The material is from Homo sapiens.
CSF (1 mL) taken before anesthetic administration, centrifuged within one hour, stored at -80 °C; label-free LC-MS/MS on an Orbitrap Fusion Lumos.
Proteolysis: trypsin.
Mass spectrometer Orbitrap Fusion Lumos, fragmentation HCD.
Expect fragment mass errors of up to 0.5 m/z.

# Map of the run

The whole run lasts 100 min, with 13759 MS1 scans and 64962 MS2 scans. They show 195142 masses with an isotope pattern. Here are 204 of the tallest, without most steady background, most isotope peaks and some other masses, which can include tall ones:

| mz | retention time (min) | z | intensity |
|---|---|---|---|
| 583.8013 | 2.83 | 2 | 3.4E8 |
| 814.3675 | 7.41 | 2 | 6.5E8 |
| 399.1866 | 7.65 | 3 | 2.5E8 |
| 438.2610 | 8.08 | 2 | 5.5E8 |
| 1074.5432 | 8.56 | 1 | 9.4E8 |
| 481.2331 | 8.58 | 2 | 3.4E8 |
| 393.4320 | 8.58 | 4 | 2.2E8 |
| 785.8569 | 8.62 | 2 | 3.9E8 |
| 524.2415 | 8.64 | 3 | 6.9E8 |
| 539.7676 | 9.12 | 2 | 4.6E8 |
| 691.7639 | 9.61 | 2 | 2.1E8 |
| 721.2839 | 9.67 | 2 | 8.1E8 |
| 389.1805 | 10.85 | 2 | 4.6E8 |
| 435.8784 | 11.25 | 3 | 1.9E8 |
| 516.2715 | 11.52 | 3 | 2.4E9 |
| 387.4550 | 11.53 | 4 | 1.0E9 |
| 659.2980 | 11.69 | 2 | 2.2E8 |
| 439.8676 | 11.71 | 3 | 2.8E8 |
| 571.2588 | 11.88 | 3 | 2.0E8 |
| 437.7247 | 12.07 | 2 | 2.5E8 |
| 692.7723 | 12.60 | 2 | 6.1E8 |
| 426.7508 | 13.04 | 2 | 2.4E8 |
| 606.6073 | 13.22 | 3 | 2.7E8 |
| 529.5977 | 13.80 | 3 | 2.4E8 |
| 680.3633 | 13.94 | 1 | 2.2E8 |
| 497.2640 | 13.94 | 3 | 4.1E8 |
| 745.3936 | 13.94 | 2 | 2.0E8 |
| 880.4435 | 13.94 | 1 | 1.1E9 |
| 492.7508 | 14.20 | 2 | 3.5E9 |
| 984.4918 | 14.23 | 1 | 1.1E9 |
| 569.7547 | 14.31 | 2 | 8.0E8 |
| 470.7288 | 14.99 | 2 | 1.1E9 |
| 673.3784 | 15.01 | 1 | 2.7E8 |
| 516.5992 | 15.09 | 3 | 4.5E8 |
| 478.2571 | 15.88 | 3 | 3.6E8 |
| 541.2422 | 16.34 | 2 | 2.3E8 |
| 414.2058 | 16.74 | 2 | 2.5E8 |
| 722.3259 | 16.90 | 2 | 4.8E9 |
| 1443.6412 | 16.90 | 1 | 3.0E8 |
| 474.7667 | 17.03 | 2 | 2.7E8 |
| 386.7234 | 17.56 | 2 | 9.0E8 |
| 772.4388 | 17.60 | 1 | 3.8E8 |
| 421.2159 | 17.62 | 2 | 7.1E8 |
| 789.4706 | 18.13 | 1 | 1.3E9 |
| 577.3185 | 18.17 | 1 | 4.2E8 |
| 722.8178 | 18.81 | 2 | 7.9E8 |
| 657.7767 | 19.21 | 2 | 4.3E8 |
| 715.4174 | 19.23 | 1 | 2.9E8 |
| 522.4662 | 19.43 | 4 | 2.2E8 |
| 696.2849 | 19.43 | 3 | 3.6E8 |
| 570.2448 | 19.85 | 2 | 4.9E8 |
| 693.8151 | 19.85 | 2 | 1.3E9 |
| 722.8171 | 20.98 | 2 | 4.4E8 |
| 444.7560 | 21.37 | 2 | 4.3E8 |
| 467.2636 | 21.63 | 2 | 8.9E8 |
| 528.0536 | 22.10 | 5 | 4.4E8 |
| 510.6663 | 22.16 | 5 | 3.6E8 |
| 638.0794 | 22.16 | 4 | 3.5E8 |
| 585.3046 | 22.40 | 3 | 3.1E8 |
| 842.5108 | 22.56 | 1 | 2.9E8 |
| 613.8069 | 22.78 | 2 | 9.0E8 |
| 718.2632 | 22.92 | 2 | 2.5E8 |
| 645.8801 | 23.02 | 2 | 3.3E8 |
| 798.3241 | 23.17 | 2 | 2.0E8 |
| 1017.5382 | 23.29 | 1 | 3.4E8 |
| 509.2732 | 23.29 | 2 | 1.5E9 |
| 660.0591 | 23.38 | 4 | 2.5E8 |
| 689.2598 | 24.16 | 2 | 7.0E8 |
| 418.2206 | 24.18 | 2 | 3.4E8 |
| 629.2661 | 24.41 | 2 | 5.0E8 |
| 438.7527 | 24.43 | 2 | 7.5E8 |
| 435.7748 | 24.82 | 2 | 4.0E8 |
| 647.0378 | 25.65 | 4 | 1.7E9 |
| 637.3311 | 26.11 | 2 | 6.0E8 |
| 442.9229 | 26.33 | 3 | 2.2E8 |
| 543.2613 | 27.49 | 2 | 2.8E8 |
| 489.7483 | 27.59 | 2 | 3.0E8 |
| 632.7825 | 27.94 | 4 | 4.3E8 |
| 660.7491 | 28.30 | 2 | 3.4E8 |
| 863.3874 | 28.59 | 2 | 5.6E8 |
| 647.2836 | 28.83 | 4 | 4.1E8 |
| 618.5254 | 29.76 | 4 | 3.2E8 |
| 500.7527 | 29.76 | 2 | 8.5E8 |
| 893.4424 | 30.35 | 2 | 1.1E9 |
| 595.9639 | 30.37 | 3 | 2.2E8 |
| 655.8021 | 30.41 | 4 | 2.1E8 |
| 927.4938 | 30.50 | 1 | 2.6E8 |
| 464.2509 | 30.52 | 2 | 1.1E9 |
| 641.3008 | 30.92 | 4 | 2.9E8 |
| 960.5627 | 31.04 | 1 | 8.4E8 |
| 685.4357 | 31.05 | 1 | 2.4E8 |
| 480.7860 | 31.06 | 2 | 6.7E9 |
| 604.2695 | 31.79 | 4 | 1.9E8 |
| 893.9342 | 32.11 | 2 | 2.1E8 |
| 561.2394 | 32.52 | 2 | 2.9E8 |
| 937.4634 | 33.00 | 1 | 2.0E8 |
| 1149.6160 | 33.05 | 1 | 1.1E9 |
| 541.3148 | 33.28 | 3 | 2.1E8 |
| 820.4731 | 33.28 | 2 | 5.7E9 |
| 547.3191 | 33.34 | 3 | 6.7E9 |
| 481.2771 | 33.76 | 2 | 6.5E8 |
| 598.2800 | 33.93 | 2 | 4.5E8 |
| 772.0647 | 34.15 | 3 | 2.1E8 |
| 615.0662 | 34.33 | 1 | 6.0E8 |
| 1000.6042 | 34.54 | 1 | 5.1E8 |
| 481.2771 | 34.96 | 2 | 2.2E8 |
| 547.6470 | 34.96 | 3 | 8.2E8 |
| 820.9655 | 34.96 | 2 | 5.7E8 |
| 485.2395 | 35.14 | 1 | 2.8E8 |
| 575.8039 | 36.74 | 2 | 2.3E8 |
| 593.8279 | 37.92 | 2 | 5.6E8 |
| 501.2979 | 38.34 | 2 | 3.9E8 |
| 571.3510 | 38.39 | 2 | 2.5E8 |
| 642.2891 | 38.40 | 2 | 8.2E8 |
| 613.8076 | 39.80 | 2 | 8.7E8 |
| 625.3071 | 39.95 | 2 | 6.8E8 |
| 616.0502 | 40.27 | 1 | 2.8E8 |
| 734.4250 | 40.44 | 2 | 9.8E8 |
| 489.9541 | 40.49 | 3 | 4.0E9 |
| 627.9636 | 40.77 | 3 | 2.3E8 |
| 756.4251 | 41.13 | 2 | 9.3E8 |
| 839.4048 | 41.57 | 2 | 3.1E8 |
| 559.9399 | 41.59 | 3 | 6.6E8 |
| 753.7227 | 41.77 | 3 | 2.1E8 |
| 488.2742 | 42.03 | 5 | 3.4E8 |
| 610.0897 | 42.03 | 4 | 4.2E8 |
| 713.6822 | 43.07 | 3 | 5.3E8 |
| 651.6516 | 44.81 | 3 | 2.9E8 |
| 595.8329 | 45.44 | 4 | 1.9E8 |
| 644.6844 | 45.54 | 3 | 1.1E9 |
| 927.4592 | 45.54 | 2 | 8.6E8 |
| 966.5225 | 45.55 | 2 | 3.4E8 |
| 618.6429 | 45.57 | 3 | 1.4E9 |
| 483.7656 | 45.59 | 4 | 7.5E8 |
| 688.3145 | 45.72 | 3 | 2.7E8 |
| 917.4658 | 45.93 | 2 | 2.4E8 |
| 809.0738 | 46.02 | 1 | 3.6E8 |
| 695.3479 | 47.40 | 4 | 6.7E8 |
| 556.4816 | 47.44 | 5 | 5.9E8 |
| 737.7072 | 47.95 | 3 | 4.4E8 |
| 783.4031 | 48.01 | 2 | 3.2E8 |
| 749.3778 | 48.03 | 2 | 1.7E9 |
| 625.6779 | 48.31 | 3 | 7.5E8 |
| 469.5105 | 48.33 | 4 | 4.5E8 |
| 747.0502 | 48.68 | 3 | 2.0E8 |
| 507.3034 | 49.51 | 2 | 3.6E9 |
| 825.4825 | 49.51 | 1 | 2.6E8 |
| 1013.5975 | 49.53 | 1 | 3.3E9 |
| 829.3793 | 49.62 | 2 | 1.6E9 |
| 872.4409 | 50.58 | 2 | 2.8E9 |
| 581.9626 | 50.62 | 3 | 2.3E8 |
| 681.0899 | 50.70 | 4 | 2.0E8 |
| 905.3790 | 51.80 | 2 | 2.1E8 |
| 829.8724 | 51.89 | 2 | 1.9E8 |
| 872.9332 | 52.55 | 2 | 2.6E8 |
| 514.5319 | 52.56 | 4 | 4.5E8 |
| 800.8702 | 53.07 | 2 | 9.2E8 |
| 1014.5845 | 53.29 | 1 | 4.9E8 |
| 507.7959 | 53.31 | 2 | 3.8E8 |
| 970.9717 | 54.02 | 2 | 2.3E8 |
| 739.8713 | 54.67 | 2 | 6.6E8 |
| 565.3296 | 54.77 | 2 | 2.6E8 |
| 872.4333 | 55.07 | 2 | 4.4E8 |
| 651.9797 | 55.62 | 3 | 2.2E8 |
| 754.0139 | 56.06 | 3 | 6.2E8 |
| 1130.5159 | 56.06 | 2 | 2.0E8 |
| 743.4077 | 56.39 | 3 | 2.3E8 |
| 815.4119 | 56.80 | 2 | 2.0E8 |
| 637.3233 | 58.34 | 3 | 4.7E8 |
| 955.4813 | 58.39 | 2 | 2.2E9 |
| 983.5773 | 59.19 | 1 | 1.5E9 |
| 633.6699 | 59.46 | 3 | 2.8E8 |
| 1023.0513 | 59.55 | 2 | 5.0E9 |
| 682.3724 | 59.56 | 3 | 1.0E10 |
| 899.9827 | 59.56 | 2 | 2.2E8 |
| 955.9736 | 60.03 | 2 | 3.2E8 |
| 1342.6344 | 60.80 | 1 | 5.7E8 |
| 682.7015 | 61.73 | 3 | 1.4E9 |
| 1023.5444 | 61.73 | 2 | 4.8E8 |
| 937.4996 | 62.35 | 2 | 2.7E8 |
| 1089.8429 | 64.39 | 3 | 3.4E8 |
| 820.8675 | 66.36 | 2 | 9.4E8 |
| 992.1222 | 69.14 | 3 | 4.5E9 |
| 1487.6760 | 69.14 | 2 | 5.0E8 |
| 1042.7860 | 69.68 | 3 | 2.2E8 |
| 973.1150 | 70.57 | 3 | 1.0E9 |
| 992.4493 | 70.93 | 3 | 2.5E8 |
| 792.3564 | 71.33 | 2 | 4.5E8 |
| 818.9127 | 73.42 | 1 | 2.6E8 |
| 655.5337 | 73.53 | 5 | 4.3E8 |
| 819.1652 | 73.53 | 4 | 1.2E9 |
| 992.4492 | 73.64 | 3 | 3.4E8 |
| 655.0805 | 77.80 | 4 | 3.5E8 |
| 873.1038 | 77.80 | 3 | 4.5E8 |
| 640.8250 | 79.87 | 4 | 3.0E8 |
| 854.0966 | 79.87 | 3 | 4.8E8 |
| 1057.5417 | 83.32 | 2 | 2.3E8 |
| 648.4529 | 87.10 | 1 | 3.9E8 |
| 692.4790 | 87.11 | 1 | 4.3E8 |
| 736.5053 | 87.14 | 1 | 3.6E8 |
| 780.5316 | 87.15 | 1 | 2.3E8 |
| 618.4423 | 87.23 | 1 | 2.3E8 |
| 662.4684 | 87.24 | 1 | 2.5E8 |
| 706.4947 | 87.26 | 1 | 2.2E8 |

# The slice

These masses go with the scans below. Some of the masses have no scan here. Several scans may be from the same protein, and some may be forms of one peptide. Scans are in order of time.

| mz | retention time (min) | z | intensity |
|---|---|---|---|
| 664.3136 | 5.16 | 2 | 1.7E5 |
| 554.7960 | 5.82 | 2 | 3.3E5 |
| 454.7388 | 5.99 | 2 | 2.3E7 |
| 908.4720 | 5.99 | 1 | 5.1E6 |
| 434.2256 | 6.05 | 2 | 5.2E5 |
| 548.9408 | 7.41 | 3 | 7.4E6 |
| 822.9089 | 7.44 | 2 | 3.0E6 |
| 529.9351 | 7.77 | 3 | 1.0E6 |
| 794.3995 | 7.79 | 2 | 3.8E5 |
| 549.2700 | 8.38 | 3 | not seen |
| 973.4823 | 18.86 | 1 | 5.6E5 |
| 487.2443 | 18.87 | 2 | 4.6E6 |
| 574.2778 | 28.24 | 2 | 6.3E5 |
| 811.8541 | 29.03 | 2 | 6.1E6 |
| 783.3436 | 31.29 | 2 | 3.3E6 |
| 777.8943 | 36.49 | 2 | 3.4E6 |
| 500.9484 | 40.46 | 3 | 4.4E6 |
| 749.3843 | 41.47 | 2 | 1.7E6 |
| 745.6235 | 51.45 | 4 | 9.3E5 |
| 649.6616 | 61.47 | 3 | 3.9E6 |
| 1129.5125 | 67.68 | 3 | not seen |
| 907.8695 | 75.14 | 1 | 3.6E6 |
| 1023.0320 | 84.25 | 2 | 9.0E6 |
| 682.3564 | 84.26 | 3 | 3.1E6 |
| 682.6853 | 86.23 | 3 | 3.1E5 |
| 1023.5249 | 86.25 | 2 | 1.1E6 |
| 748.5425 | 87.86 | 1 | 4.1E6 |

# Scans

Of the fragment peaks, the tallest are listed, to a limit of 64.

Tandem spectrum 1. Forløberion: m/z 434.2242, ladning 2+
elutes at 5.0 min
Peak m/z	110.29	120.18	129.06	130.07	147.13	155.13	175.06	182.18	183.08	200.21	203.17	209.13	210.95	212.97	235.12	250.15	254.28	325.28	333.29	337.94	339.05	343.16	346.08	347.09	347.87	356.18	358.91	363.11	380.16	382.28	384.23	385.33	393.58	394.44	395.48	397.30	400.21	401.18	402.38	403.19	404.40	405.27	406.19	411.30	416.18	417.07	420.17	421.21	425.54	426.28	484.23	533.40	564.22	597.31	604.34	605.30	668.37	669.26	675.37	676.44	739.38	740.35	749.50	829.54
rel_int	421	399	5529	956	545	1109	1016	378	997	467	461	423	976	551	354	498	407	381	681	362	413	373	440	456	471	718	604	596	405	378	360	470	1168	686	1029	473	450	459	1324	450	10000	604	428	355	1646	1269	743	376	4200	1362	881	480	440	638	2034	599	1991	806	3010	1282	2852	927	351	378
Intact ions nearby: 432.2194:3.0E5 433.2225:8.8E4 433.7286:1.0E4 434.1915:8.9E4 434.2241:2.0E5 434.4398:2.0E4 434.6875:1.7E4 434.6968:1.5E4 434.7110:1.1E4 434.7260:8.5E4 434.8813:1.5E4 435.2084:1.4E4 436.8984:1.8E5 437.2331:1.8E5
Top hit: KAALSM(ox)CK (0.99)
Protein: Prostaglandin-H2 D-isomerase (PTGDS, P41222)
What each peak is: 129.06 y1-H2O, 147.13 y1, 182.18 b2-H2O, 183.08 b2-NH3, 200.21 b2, 250.15 y2, 254.28 b3-NH3, 380.16 y3-NH3, 384.23 b4, 397.30 y3, 425.54 prec-H2O++, 484.23 y4, 597.31 y5, 668.37 y6, 669.26 y6 M+1, 739.38 y7, 740.35 y7 M+1

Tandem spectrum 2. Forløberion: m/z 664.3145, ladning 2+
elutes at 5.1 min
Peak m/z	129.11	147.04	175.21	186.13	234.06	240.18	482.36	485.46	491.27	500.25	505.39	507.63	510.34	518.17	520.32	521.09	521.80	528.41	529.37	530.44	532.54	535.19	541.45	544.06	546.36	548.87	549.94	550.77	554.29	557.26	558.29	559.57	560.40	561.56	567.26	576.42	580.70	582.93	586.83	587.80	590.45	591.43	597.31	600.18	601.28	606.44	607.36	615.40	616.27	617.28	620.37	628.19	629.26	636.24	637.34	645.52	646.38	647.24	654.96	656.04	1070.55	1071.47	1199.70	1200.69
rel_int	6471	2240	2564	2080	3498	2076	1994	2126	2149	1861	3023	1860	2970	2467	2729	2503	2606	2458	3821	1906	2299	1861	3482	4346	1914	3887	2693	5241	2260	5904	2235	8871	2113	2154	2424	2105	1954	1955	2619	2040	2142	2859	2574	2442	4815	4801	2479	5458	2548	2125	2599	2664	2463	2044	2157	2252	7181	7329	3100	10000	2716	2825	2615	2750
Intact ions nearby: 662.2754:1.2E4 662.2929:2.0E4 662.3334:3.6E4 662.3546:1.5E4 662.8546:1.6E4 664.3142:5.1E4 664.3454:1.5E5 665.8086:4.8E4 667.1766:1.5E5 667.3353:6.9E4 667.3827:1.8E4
Top hit: KEFEM(ox)SNLQ(deam)GK (0.60); alternatively KEFEM(ox)SN(deam)LQGK (0.05)
Same sequence; the site is what is uncertain.
Protein: Myosin-4 (MYH4, Q9Y623), if the peptide is right
What each peak is for the leading candidate: 129.11 y1-H2O, 147.04 y1, 186.13 y2-H2O, 240.18 b2-H2O, 591.43 b10++ or y10-H2O++, 600.18 y10++, 647.24 y6, 654.96 prec-H2O++, 1070.55 y9, 1199.70 y10

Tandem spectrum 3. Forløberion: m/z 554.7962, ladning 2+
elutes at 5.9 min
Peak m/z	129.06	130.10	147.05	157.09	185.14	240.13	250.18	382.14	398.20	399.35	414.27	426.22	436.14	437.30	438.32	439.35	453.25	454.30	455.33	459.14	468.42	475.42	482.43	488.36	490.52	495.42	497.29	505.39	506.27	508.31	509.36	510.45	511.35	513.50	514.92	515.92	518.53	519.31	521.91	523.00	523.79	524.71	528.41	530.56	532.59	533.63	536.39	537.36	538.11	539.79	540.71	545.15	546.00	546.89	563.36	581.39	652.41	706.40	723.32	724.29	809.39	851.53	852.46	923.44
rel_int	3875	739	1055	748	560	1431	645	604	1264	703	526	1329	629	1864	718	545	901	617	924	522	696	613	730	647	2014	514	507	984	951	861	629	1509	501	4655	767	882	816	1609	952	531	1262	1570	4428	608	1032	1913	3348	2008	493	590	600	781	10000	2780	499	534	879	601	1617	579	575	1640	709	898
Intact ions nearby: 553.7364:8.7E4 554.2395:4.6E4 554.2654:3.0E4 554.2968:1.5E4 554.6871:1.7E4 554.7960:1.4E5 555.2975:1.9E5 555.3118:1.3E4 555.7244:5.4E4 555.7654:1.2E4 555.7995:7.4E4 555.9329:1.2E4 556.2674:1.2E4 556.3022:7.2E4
Top hit: EKKAALSMCK (0.99)
Protein: Prostaglandin-H2 D-isomerase (PTGDS, P41222)
What each peak is: 129.06 y1-H2O, 147.05 y1, 240.13 b2-H2O, 250.18 y2, 426.22 y8++, 490.52 y9++, 510.45 b5-H2O, 528.41 b5, 546.00 prec-H2O++, 563.36 y5-H2O, 581.39 y5, 652.41 y6, 706.40 y7-NH3, 723.32 y7, 724.29 y7 M+1, 851.53 y8, 852.46 y8 M+1

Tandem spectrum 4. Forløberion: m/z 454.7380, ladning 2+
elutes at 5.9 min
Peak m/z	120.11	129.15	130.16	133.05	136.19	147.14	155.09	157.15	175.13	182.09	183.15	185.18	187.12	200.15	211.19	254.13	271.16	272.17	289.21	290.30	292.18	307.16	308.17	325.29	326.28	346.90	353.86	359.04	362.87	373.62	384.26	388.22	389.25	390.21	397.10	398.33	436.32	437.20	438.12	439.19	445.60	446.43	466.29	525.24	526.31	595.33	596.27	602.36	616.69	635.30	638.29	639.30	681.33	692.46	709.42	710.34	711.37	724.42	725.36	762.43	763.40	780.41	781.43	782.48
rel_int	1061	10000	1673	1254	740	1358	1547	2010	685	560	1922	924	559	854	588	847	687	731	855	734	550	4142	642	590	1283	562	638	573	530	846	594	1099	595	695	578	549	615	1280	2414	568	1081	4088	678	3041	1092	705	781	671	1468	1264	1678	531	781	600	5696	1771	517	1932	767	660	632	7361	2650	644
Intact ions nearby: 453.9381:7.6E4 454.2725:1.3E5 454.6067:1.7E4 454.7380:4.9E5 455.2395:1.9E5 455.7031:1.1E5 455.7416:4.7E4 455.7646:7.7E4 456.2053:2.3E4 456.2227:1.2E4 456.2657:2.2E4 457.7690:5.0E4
Against scan 1, this peptide measures about 41.03 Da heavier. Recurring here: that scan's b2, b4 and y1. Moved by the same mass: scan 1's y3 to 438.12, y4 to 525.24, y5 to 638.29, y6 to 709.42, y7 to 780.41.
Top hit: KAALSMC(cam)K (0.99)
Protein: Prostaglandin-H2 D-isomerase (PTGDS, P41222)
What each peak is: 129.15 y1-H2O, 147.14 y1, 182.09 b2-H2O, 183.15 b2-NH3, 200.15 b2, 254.13 b3-NH3, 271.16 b3, 289.21 y2-H2O, 307.16 y2, 384.26 b4, 438.12 y3, 439.19 y3 M+1, 445.60 prec-H2O++, 525.24 y4, 526.31 y4 M+1, 602.36 b6, 638.29 y5, 639.30 y5 M+1, 709.42 y6, 710.34 y6 M+1, 780.41 y7, 781.43 y7 M+1

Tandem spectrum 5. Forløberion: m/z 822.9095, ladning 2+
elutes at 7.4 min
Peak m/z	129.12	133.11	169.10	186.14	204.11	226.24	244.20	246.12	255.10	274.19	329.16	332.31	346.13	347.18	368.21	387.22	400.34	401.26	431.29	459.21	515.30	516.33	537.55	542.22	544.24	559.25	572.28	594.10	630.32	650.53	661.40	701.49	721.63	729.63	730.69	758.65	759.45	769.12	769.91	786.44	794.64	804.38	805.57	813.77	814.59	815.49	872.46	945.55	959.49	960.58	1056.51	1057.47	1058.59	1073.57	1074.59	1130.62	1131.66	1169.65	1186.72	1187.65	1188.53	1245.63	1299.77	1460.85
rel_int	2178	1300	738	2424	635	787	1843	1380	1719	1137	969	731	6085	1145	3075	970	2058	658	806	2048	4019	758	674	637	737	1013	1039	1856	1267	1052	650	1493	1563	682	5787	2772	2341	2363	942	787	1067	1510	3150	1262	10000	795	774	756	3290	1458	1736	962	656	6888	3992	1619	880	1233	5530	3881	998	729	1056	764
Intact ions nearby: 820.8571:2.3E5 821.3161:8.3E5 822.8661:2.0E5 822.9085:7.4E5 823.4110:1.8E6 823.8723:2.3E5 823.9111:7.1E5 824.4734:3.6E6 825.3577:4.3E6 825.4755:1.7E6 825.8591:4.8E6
Top hit: GQC(cam)IINSNKDDRPK (0.99)
Protein: Afamin (AFM, P43652)
What each peak is: 129.12 y1-H2O, 169.10 b2-NH3, 186.14 b2, 226.24 y2-H2O, 244.20 y2, 329.16 b3-NH3, 346.13 b3, 400.34 y3, 401.26 y3 M+1, 431.29 a4, 459.21 b4, 515.30 y4, 516.33 y4 M+1, 537.55 y9++, 544.24 a5, 572.28 b5, 594.10 y10++, 630.32 y5, 650.53 y11++, 701.49 b12++, 721.63 y12-H2O++, 730.69 y12++, 794.64 y13++, 813.77 prec-H2O++, 872.46 y7, 959.49 y8, 960.58 y8 M+1, 1056.51 y9-NH3, 1057.47 y9-NH3 M+1, 1073.57 y9, 1074.59 y9 M+1, 1130.62 b10, 1131.66 b10 M+1, 1169.65 y10-NH3, 1186.72 y10, 1187.65 y10 M+1, 1245.63 b11, 1299.77 y11

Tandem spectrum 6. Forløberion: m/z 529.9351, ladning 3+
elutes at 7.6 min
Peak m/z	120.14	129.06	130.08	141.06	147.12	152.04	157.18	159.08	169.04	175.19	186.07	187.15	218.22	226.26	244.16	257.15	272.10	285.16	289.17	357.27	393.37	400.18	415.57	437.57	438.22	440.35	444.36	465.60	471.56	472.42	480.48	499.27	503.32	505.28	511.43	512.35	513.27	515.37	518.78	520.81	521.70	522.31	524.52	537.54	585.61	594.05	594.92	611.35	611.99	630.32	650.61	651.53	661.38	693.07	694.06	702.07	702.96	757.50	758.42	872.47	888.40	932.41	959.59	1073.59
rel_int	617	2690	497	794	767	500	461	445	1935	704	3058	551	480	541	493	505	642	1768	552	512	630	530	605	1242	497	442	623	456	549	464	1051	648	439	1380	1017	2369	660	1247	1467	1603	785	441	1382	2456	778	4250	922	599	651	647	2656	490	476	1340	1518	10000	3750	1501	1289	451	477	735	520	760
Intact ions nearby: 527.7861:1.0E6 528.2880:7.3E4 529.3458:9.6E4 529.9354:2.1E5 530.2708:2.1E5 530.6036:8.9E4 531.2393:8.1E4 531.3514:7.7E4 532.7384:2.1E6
Against scan 5, this peptide measures about 57.02 Da lighter. The peaks in common include scan 5's b2, y2, y3, y5, y7, y8, y10++ and y11++. Moved by the same mass, divided by the ion's charge: that scan's b3 to 289.17, y12++ to 702.07.
Top hit: GQCIINSNKDDRPK (0.99)
Protein: Afamin (AFM, P43652)
What each peak is: 129.06 y1-H2O, 147.12 y1, 169.04 b2-NH3, 186.07 b2, 226.26 y2-H2O, 244.16 y2, 272.10 b3-NH3, 289.17 b3, 400.18 y3, 480.48 y8++, 515.37 y4 or b5, 537.54 y9++ or b10++, 594.05 y10++, 611.35 b6-H2O, 630.32 y5, 650.61 y11++, 693.07 y12-H2O++, 702.07 y12++, 872.47 y7, 959.59 y8

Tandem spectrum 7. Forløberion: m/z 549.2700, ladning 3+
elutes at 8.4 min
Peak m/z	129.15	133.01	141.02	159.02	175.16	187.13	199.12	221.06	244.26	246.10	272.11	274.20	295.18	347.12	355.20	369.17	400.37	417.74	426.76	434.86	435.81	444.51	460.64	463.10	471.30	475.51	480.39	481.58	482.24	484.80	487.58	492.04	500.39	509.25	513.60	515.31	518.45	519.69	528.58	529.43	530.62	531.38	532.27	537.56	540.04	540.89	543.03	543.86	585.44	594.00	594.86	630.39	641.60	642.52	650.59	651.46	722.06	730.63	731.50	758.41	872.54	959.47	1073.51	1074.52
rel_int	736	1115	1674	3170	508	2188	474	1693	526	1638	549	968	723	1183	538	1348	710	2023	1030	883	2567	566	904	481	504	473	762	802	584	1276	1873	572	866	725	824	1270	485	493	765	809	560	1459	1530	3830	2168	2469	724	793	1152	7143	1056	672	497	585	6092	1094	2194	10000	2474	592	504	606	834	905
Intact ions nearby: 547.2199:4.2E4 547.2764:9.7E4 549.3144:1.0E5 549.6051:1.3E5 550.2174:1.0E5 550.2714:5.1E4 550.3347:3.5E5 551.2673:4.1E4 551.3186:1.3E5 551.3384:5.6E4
Top hit: no reliable match

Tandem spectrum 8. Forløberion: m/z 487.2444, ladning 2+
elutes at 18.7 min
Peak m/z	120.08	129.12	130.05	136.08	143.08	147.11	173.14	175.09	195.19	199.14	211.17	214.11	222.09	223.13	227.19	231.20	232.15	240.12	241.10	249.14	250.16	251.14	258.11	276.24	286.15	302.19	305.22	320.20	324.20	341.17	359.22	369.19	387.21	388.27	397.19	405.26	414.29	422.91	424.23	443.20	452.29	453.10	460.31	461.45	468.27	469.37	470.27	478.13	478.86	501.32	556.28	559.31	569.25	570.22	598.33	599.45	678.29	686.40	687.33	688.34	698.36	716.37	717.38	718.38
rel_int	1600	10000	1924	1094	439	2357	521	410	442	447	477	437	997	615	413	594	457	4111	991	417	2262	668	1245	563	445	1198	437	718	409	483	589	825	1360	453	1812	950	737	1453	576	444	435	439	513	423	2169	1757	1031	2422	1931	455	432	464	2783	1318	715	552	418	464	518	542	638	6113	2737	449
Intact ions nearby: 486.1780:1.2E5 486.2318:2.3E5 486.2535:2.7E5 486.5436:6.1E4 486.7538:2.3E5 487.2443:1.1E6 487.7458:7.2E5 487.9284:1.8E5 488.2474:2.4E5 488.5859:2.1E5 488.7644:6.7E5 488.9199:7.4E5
Top hit: EKFTAFCK (0.99)
Protein: Prostaglandin-H2 D-isomerase (PTGDS, P41222)
What each peak is: 120.08 F immonium, 129.12 y1-H2O, 147.11 y1, 240.12 b2-H2O, 250.16 y2, 258.11 b2, 387.21 b3-H2O, 397.19 y3, 405.26 b3, 422.91 y7++, 468.27 y4, 478.13 prec-H2O++, 559.31 b5-H2O, 569.25 y5, 570.22 y5 M+1, 698.36 y6-H2O, 716.37 y6, 717.38 y6 M+1

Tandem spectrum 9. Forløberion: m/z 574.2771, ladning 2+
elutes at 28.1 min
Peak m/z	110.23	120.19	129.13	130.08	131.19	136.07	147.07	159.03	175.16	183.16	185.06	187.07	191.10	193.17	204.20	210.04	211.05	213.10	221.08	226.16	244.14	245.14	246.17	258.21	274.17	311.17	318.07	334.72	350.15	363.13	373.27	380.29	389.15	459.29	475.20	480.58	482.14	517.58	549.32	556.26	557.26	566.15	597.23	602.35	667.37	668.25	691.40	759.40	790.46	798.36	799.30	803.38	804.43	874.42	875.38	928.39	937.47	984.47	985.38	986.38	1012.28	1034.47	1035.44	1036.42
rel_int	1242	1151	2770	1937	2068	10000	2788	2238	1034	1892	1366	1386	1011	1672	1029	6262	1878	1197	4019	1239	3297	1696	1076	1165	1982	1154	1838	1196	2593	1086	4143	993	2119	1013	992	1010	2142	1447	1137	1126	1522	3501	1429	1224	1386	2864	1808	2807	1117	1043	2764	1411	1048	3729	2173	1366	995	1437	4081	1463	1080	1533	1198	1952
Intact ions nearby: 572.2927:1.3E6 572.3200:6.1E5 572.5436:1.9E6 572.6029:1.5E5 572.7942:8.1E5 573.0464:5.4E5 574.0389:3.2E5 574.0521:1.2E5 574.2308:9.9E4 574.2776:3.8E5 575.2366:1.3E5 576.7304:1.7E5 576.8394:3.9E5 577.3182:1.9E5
Top hit: IC(cam)AMEGLPQ(deam)K (0.80)
Protein: Afamin (AFM, P43652), if the peptide is right
What each peak is: 129.13 y1-H2O, 147.07 y1, 258.21 y2-H2O, 274.17 b2, 373.27 y3, 566.15 prec-NH3++, 803.38 y7, 874.42 y8, 875.38 y8 M+1, 984.47 b9-NH3, 1034.47 y9, 1035.44 y9 M+1

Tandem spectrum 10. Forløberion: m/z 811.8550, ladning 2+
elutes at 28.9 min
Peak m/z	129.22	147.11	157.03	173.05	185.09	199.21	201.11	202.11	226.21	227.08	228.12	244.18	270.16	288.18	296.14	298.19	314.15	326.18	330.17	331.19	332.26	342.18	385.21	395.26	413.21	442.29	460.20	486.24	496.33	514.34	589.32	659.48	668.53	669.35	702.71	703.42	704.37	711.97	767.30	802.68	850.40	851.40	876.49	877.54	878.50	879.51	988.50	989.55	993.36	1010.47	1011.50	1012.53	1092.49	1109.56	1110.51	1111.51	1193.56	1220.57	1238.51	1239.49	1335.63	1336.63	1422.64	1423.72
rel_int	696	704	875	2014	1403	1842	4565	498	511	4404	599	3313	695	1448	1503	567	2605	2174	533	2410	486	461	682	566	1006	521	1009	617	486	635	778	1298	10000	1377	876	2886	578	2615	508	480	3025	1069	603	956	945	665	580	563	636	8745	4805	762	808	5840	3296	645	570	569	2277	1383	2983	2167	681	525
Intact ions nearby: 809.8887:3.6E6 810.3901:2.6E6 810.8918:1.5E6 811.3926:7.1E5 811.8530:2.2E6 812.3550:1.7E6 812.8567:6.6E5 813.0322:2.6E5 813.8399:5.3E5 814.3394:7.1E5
Top hit: AESPEVC(cam)FNEESPK (0.99)
Protein: Afamin (AFM, P43652)
What each peak is: 129.22 y1-H2O, 147.11 y1, 173.05 a2, 201.11 b2, 226.21 y2-H2O, 244.18 y2, 270.16 b3-H2O, 288.18 b3, 314.15 y3-NH3, 331.19 y3, 385.21 b4, 442.29 y4-H2O, 460.20 y4, 486.24 a5, 496.33 b5-H2O, 514.34 b5, 589.32 y5, 659.48 y11-H2O++, 668.53 y11++, 703.42 y6, 704.37 y6 M+1, 711.97 y12++, 850.40 y7, 851.40 y7 M+1, 993.36 y8-NH3, 1010.47 y8, 1011.50 y8 M+1, 1092.49 y9-NH3, 1109.56 y9, 1110.51 y9 M+1, 1220.57 y10-H2O, 1238.51 y10, 1239.49 y10 M+1, 1335.63 y11, 1336.63 y11 M+1, 1422.64 y12, 1423.72 y12 M+1

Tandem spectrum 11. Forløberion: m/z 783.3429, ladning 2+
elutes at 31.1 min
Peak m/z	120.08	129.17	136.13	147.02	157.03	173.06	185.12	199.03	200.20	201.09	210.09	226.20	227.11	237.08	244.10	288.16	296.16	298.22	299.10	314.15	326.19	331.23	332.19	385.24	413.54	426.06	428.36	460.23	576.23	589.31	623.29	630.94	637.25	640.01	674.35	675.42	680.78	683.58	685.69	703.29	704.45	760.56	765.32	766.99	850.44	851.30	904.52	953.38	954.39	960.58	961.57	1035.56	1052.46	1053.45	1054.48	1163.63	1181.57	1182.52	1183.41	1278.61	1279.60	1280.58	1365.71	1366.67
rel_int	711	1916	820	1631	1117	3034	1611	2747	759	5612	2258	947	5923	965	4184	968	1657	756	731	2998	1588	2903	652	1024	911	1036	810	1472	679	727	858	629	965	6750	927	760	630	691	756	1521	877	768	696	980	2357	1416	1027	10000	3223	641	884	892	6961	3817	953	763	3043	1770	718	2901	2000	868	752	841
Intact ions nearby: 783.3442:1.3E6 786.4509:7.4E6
Against scan 10, the neutral mass is about 57.02 Da lighter. Shared peaks include that scan's b4, y1, y2, y3, y4, y5, y6 and y7. Shifted by that mass, divided by the ion's charge: scan 10's y8 to 953.38, y9 to 1052.46, y10 to 1181.57, y11 to 1278.61, y11++ to 640.01.
Top hit: AESPEVCFNEESPK (0.99)
Protein: Afamin (AFM, P43652)
What each peak is: 120.08 F immonium, 129.17 y1-H2O, 147.02 y1, 173.06 a2, 201.09 b2, 226.20 y2-H2O, 227.11 y2-NH3, 244.10 y2, 288.16 b3, 314.15 y3-NH3, 331.23 y3, 385.24 b4, 460.23 y4, 589.31 y5, 630.94 y11-H2O++, 640.01 y11++, 674.35 y12-H2O++, 683.58 y12++, 703.29 y6, 704.45 y6 M+1, 850.44 y7, 851.30 y7 M+1, 953.38 y8, 954.39 y8 M+1, 1052.46 y9, 1053.45 y9 M+1, 1163.63 y10-H2O, 1181.57 y10, 1182.52 y10 M+1, 1278.61 y11, 1279.60 y11 M+1, 1365.71 y12

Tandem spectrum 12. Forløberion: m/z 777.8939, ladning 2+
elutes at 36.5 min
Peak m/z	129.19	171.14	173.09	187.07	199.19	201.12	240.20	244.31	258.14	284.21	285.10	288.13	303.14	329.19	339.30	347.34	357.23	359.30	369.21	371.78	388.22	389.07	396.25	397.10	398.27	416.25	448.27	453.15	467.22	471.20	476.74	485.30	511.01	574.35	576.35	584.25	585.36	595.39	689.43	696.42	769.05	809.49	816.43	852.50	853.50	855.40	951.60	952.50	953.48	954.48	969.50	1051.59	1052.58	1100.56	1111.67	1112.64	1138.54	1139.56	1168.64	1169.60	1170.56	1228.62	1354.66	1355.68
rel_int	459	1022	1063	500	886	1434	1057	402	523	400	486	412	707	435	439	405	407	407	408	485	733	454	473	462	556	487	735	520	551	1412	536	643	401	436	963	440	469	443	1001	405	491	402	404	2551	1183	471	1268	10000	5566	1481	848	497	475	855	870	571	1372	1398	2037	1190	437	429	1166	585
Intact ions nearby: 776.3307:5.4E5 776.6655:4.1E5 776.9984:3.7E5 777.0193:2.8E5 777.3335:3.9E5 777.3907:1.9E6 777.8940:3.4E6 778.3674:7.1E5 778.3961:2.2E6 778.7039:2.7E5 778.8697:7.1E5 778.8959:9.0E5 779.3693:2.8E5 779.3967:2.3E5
Top hit: VTGEGC(cam)VYLQTSLK (0.99)
Protein: Alpha-2-macroglobulin (A2M, P01023)
What each peak is: 129.19 y1-H2O, 173.09 a2, 201.12 b2, 240.20 b3-H2O, 258.14 b3, 329.19 y3-H2O, 347.34 y3, 359.30 a4, 369.21 b4-H2O, 416.25 a5, 448.27 y4, 576.35 y5, 689.43 y6, 769.05 prec-H2O++, 852.50 y7, 853.50 y7 M+1, 951.60 y8, 1111.67 y9, 1112.64 y9 M+1, 1168.64 y10, 1169.60 y10 M+1, 1354.66 y12, 1355.68 y12 M+1

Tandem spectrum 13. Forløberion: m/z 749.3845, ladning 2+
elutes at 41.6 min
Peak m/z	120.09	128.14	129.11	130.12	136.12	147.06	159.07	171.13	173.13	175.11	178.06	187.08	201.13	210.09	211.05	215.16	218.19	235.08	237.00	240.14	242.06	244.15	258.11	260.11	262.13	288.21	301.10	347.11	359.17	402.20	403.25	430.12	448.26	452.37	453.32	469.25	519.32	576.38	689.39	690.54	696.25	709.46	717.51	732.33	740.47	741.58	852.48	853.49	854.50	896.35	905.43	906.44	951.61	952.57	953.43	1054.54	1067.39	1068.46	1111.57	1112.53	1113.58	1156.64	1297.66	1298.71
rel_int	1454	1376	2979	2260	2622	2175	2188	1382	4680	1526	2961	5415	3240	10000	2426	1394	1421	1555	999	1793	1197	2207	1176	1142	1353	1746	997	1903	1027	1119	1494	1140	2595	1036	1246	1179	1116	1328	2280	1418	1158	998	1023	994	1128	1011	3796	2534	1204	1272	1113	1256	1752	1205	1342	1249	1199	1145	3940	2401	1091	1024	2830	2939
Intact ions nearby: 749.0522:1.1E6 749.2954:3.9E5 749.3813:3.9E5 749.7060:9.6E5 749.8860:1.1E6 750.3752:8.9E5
Compared with scan 12, the neutral mass is about 57.02 Da lighter. The peaks in common include that scan's b2, b3, y3, y4, y5, y6, y7 and y8. Shifted by that mass: scan 12's y9 to 1054.54, y10 to 1111.57, y12 to 1297.66.
Top hit: VTGEGCVYLQTSLK (0.99)
Protein: Alpha-2-macroglobulin (A2M, P01023)
What each peak is: 129.11 y1-H2O, 136.12 Y immonium, 147.06 y1, 173.13 a2, 201.13 b2, 240.14 b3-H2O, 258.11 b3, 260.11 y2, 347.11 y3, 359.17 a4, 448.26 y4, 576.38 y5, 689.39 y6, 740.47 prec-H2O++, 852.48 y7, 853.49 y7 M+1, 951.61 y8, 952.57 y8 M+1, 1054.54 y9, 1111.57 y10, 1112.53 y10 M+1, 1297.66 y12

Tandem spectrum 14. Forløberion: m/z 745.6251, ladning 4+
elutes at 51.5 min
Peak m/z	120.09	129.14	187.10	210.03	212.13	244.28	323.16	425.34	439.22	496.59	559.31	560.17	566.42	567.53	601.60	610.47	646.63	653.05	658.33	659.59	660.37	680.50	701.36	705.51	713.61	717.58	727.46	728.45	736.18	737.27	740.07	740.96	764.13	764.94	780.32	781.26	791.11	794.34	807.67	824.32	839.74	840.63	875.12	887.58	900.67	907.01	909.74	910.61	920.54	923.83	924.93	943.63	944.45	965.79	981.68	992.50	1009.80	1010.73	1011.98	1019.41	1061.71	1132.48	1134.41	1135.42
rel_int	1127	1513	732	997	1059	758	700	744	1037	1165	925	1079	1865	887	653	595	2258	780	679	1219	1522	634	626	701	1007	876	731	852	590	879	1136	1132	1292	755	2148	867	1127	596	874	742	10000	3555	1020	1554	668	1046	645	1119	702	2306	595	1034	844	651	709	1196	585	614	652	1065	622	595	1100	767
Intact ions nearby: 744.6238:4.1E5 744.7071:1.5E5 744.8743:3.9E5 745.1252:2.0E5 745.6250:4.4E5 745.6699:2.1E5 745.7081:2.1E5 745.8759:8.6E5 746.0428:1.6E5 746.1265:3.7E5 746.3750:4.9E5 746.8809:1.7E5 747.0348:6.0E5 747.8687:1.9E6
Top hit: no reliable match

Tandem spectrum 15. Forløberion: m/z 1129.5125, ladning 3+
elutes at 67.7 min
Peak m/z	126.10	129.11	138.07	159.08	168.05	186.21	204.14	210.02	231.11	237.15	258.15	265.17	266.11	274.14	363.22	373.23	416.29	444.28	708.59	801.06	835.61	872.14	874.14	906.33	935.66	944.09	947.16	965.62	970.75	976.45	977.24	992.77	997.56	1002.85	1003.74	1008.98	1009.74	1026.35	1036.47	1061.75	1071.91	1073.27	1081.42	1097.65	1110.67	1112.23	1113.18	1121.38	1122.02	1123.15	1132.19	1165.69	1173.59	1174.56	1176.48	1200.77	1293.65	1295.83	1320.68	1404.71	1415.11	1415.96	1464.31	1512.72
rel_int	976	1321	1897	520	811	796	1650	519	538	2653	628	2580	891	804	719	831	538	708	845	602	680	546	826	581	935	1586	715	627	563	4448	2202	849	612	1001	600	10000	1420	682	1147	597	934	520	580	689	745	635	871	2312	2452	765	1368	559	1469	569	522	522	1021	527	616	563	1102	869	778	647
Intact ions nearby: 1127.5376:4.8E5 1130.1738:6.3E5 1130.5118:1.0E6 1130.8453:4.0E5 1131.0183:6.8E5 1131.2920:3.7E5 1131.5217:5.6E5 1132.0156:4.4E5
Top hit: TYVPPPFSQDLFTFHADMC(cam)QSQNEELQR via the M+1 peak (0.45); alternatively TYVPPPFSQDLFTFHADMC(cam)Q(deam)SQNEELQR (0.20)
The extra dalton could be deamidation or an isotope peak.
Protein: Afamin (AFM, P43652), if the peptide is right
What each peak is for the leading candidate: 237.15 a2, 265.17 b2, 416.29 y3, 947.16 y15++, 997.56 y16++, 1404.71 y11-H2O, 1415.11 y23++

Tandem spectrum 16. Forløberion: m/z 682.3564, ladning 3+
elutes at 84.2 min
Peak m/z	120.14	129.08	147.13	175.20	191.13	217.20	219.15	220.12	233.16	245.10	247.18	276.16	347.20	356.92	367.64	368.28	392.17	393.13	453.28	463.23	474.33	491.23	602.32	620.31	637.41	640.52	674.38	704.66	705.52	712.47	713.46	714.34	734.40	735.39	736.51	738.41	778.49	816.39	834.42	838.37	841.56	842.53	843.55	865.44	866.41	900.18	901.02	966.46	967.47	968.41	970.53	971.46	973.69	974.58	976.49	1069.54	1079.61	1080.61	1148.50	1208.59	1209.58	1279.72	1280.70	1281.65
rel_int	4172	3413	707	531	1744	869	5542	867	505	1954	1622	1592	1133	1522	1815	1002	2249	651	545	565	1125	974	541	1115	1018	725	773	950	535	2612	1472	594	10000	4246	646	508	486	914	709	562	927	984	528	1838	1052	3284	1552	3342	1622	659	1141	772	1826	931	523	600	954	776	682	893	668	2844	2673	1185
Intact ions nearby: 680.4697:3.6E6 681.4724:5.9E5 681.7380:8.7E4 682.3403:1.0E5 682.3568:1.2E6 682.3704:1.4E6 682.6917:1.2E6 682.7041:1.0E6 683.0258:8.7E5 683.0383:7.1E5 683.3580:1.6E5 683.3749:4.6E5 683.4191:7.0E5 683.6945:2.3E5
Top hit: AFQPFFVELTMPYSVIR (0.99)
Protein: Alpha-2-macroglobulin (A2M, P01023) (or a close relative)
What each peak is: 120.14 F immonium, 175.20 y1, 191.13 a2, 219.15 b2, 347.20 b3, 367.64 y6++, 474.33 y4, 620.31 y5-NH3, 637.41 y5, 704.66 b12++, 734.40 y6, 735.39 y6 M+1, 738.41 b6, 865.44 y7, 866.41 y7 M+1, 966.46 y8 or b8, 1079.61 y9 or b9, 1208.59 y10, 1209.58 y10 M+1

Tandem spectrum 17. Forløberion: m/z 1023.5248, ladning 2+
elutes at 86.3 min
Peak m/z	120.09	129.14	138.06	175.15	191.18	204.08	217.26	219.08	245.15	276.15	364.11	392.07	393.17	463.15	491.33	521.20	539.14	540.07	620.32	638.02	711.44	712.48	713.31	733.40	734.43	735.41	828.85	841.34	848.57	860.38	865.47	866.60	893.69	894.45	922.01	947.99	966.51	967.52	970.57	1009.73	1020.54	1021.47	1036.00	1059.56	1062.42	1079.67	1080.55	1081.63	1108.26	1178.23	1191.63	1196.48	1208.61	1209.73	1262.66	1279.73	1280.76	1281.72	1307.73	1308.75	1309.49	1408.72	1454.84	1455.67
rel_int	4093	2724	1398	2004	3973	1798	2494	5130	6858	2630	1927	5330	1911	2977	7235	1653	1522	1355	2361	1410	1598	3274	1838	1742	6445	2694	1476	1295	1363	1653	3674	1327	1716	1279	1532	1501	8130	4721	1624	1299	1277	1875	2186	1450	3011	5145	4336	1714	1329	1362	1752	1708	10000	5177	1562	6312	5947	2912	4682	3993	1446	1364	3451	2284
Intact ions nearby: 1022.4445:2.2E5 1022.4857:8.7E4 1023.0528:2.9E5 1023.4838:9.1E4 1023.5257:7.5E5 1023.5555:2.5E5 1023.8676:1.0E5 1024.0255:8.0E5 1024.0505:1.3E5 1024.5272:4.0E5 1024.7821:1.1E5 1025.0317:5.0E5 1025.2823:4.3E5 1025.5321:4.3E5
Compared with scan 16, this peptide measures about 0.99 Da heavier. Recurring here: scan 16's b2, y1, y6, y7 and y10.
Top hit: AFQ(deam)PFFVELTMPYSVIR (0.90)
Protein: Alpha-2-macroglobulin (A2M, P01023) (or a close relative)
What each peak is: 120.09 F immonium, 175.15 y1, 191.18 a2, 219.08 b2, 620.32 y5-NH3, 711.44 a6, 734.43 y6, 735.41 y6 M+1, 865.47 y7, 866.60 y7 M+1, 966.51 y8, 1079.67 y9, 1191.63 y10-NH3, 1208.61 y10, 1209.73 y10 M+1, 1307.73 y11, 1308.75 y11 M+1, 1454.84 y12, 1455.67 y12 M+1

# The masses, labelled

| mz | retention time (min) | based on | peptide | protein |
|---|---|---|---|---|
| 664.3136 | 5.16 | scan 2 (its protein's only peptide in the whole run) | KEFEM(ox)SNLQ(deam)GK (uncertain) | MYH4, if the peptide is right (rests on one peptide) |
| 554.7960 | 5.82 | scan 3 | EKKAALSMCK | PTGDS |
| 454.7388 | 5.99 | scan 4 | KAALSMC(cam)K | PTGDS |
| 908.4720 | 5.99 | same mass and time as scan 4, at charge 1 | KAALSMC(cam)K | PTGDS |
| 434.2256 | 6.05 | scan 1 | KAALSM(ox)CK | PTGDS |
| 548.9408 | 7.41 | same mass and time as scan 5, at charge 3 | GQC(cam)IINSNKDDRPK | AFM |
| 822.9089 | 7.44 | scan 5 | GQC(cam)IINSNKDDRPK | AFM |
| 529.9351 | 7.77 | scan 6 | GQCIINSNKDDRPK | AFM |
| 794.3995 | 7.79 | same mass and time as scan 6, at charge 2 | GQCIINSNKDDRPK | AFM |
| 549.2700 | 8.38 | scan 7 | unknown | - |
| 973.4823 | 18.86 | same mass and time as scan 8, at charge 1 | EKFTAFCK | PTGDS |
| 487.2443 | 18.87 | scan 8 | EKFTAFCK | PTGDS |
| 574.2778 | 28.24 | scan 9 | IC(cam)AMEGLPQ(deam)K (uncertain) | AFM, if the peptide is right |
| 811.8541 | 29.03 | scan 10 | AESPEVC(cam)FNEESPK | AFM |
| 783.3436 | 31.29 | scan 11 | AESPEVCFNEESPK | AFM |
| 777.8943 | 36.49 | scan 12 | VTGEGC(cam)VYLQTSLK | A2M |
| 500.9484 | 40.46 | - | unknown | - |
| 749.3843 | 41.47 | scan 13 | VTGEGCVYLQTSLK | A2M |
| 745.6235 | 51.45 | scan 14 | unknown | - |
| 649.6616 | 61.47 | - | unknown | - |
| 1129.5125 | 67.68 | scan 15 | TYVPPPFSQDLFTFHADMC(cam)QSQNEELQR via the M+1 peak (only a guess) | AFM, if the peptide is right |
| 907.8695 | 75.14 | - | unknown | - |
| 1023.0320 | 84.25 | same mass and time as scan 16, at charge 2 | AFQPFFVELTMPYSVIR | A2M (or a close relative) |
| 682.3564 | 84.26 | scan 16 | AFQPFFVELTMPYSVIR | A2M (or a close relative) |
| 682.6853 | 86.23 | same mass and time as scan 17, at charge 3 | AFQ(deam)PFFVELTMPYSVIR | A2M (or a close relative) |
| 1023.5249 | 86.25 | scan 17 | AFQ(deam)PFFVELTMPYSVIR | A2M (or a close relative) |
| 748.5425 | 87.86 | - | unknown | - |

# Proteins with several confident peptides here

- Scans 1, 3, 4 and 8: 3 peptides of Prostaglandin-H2 D-isomerase (PTGDS, P41222). These scans cover residues 57-66 and 161-168 of its 190 residues.
- Scans 5, 6, 10 and 11: 2 peptides of Afamin (AFM, P43652). These scans cover residues 311-324 and 583-596 of its 599 residues. Scans 9 and 15 may belong here too.
- Scans 12, 13, 16 and 17: 2 peptides of Alpha-2-macroglobulin (A2M, P01023). These scans cover residues 788-804 and 1316-1329 of its 1474 residues. 1 of the peptides could also come from a close relative.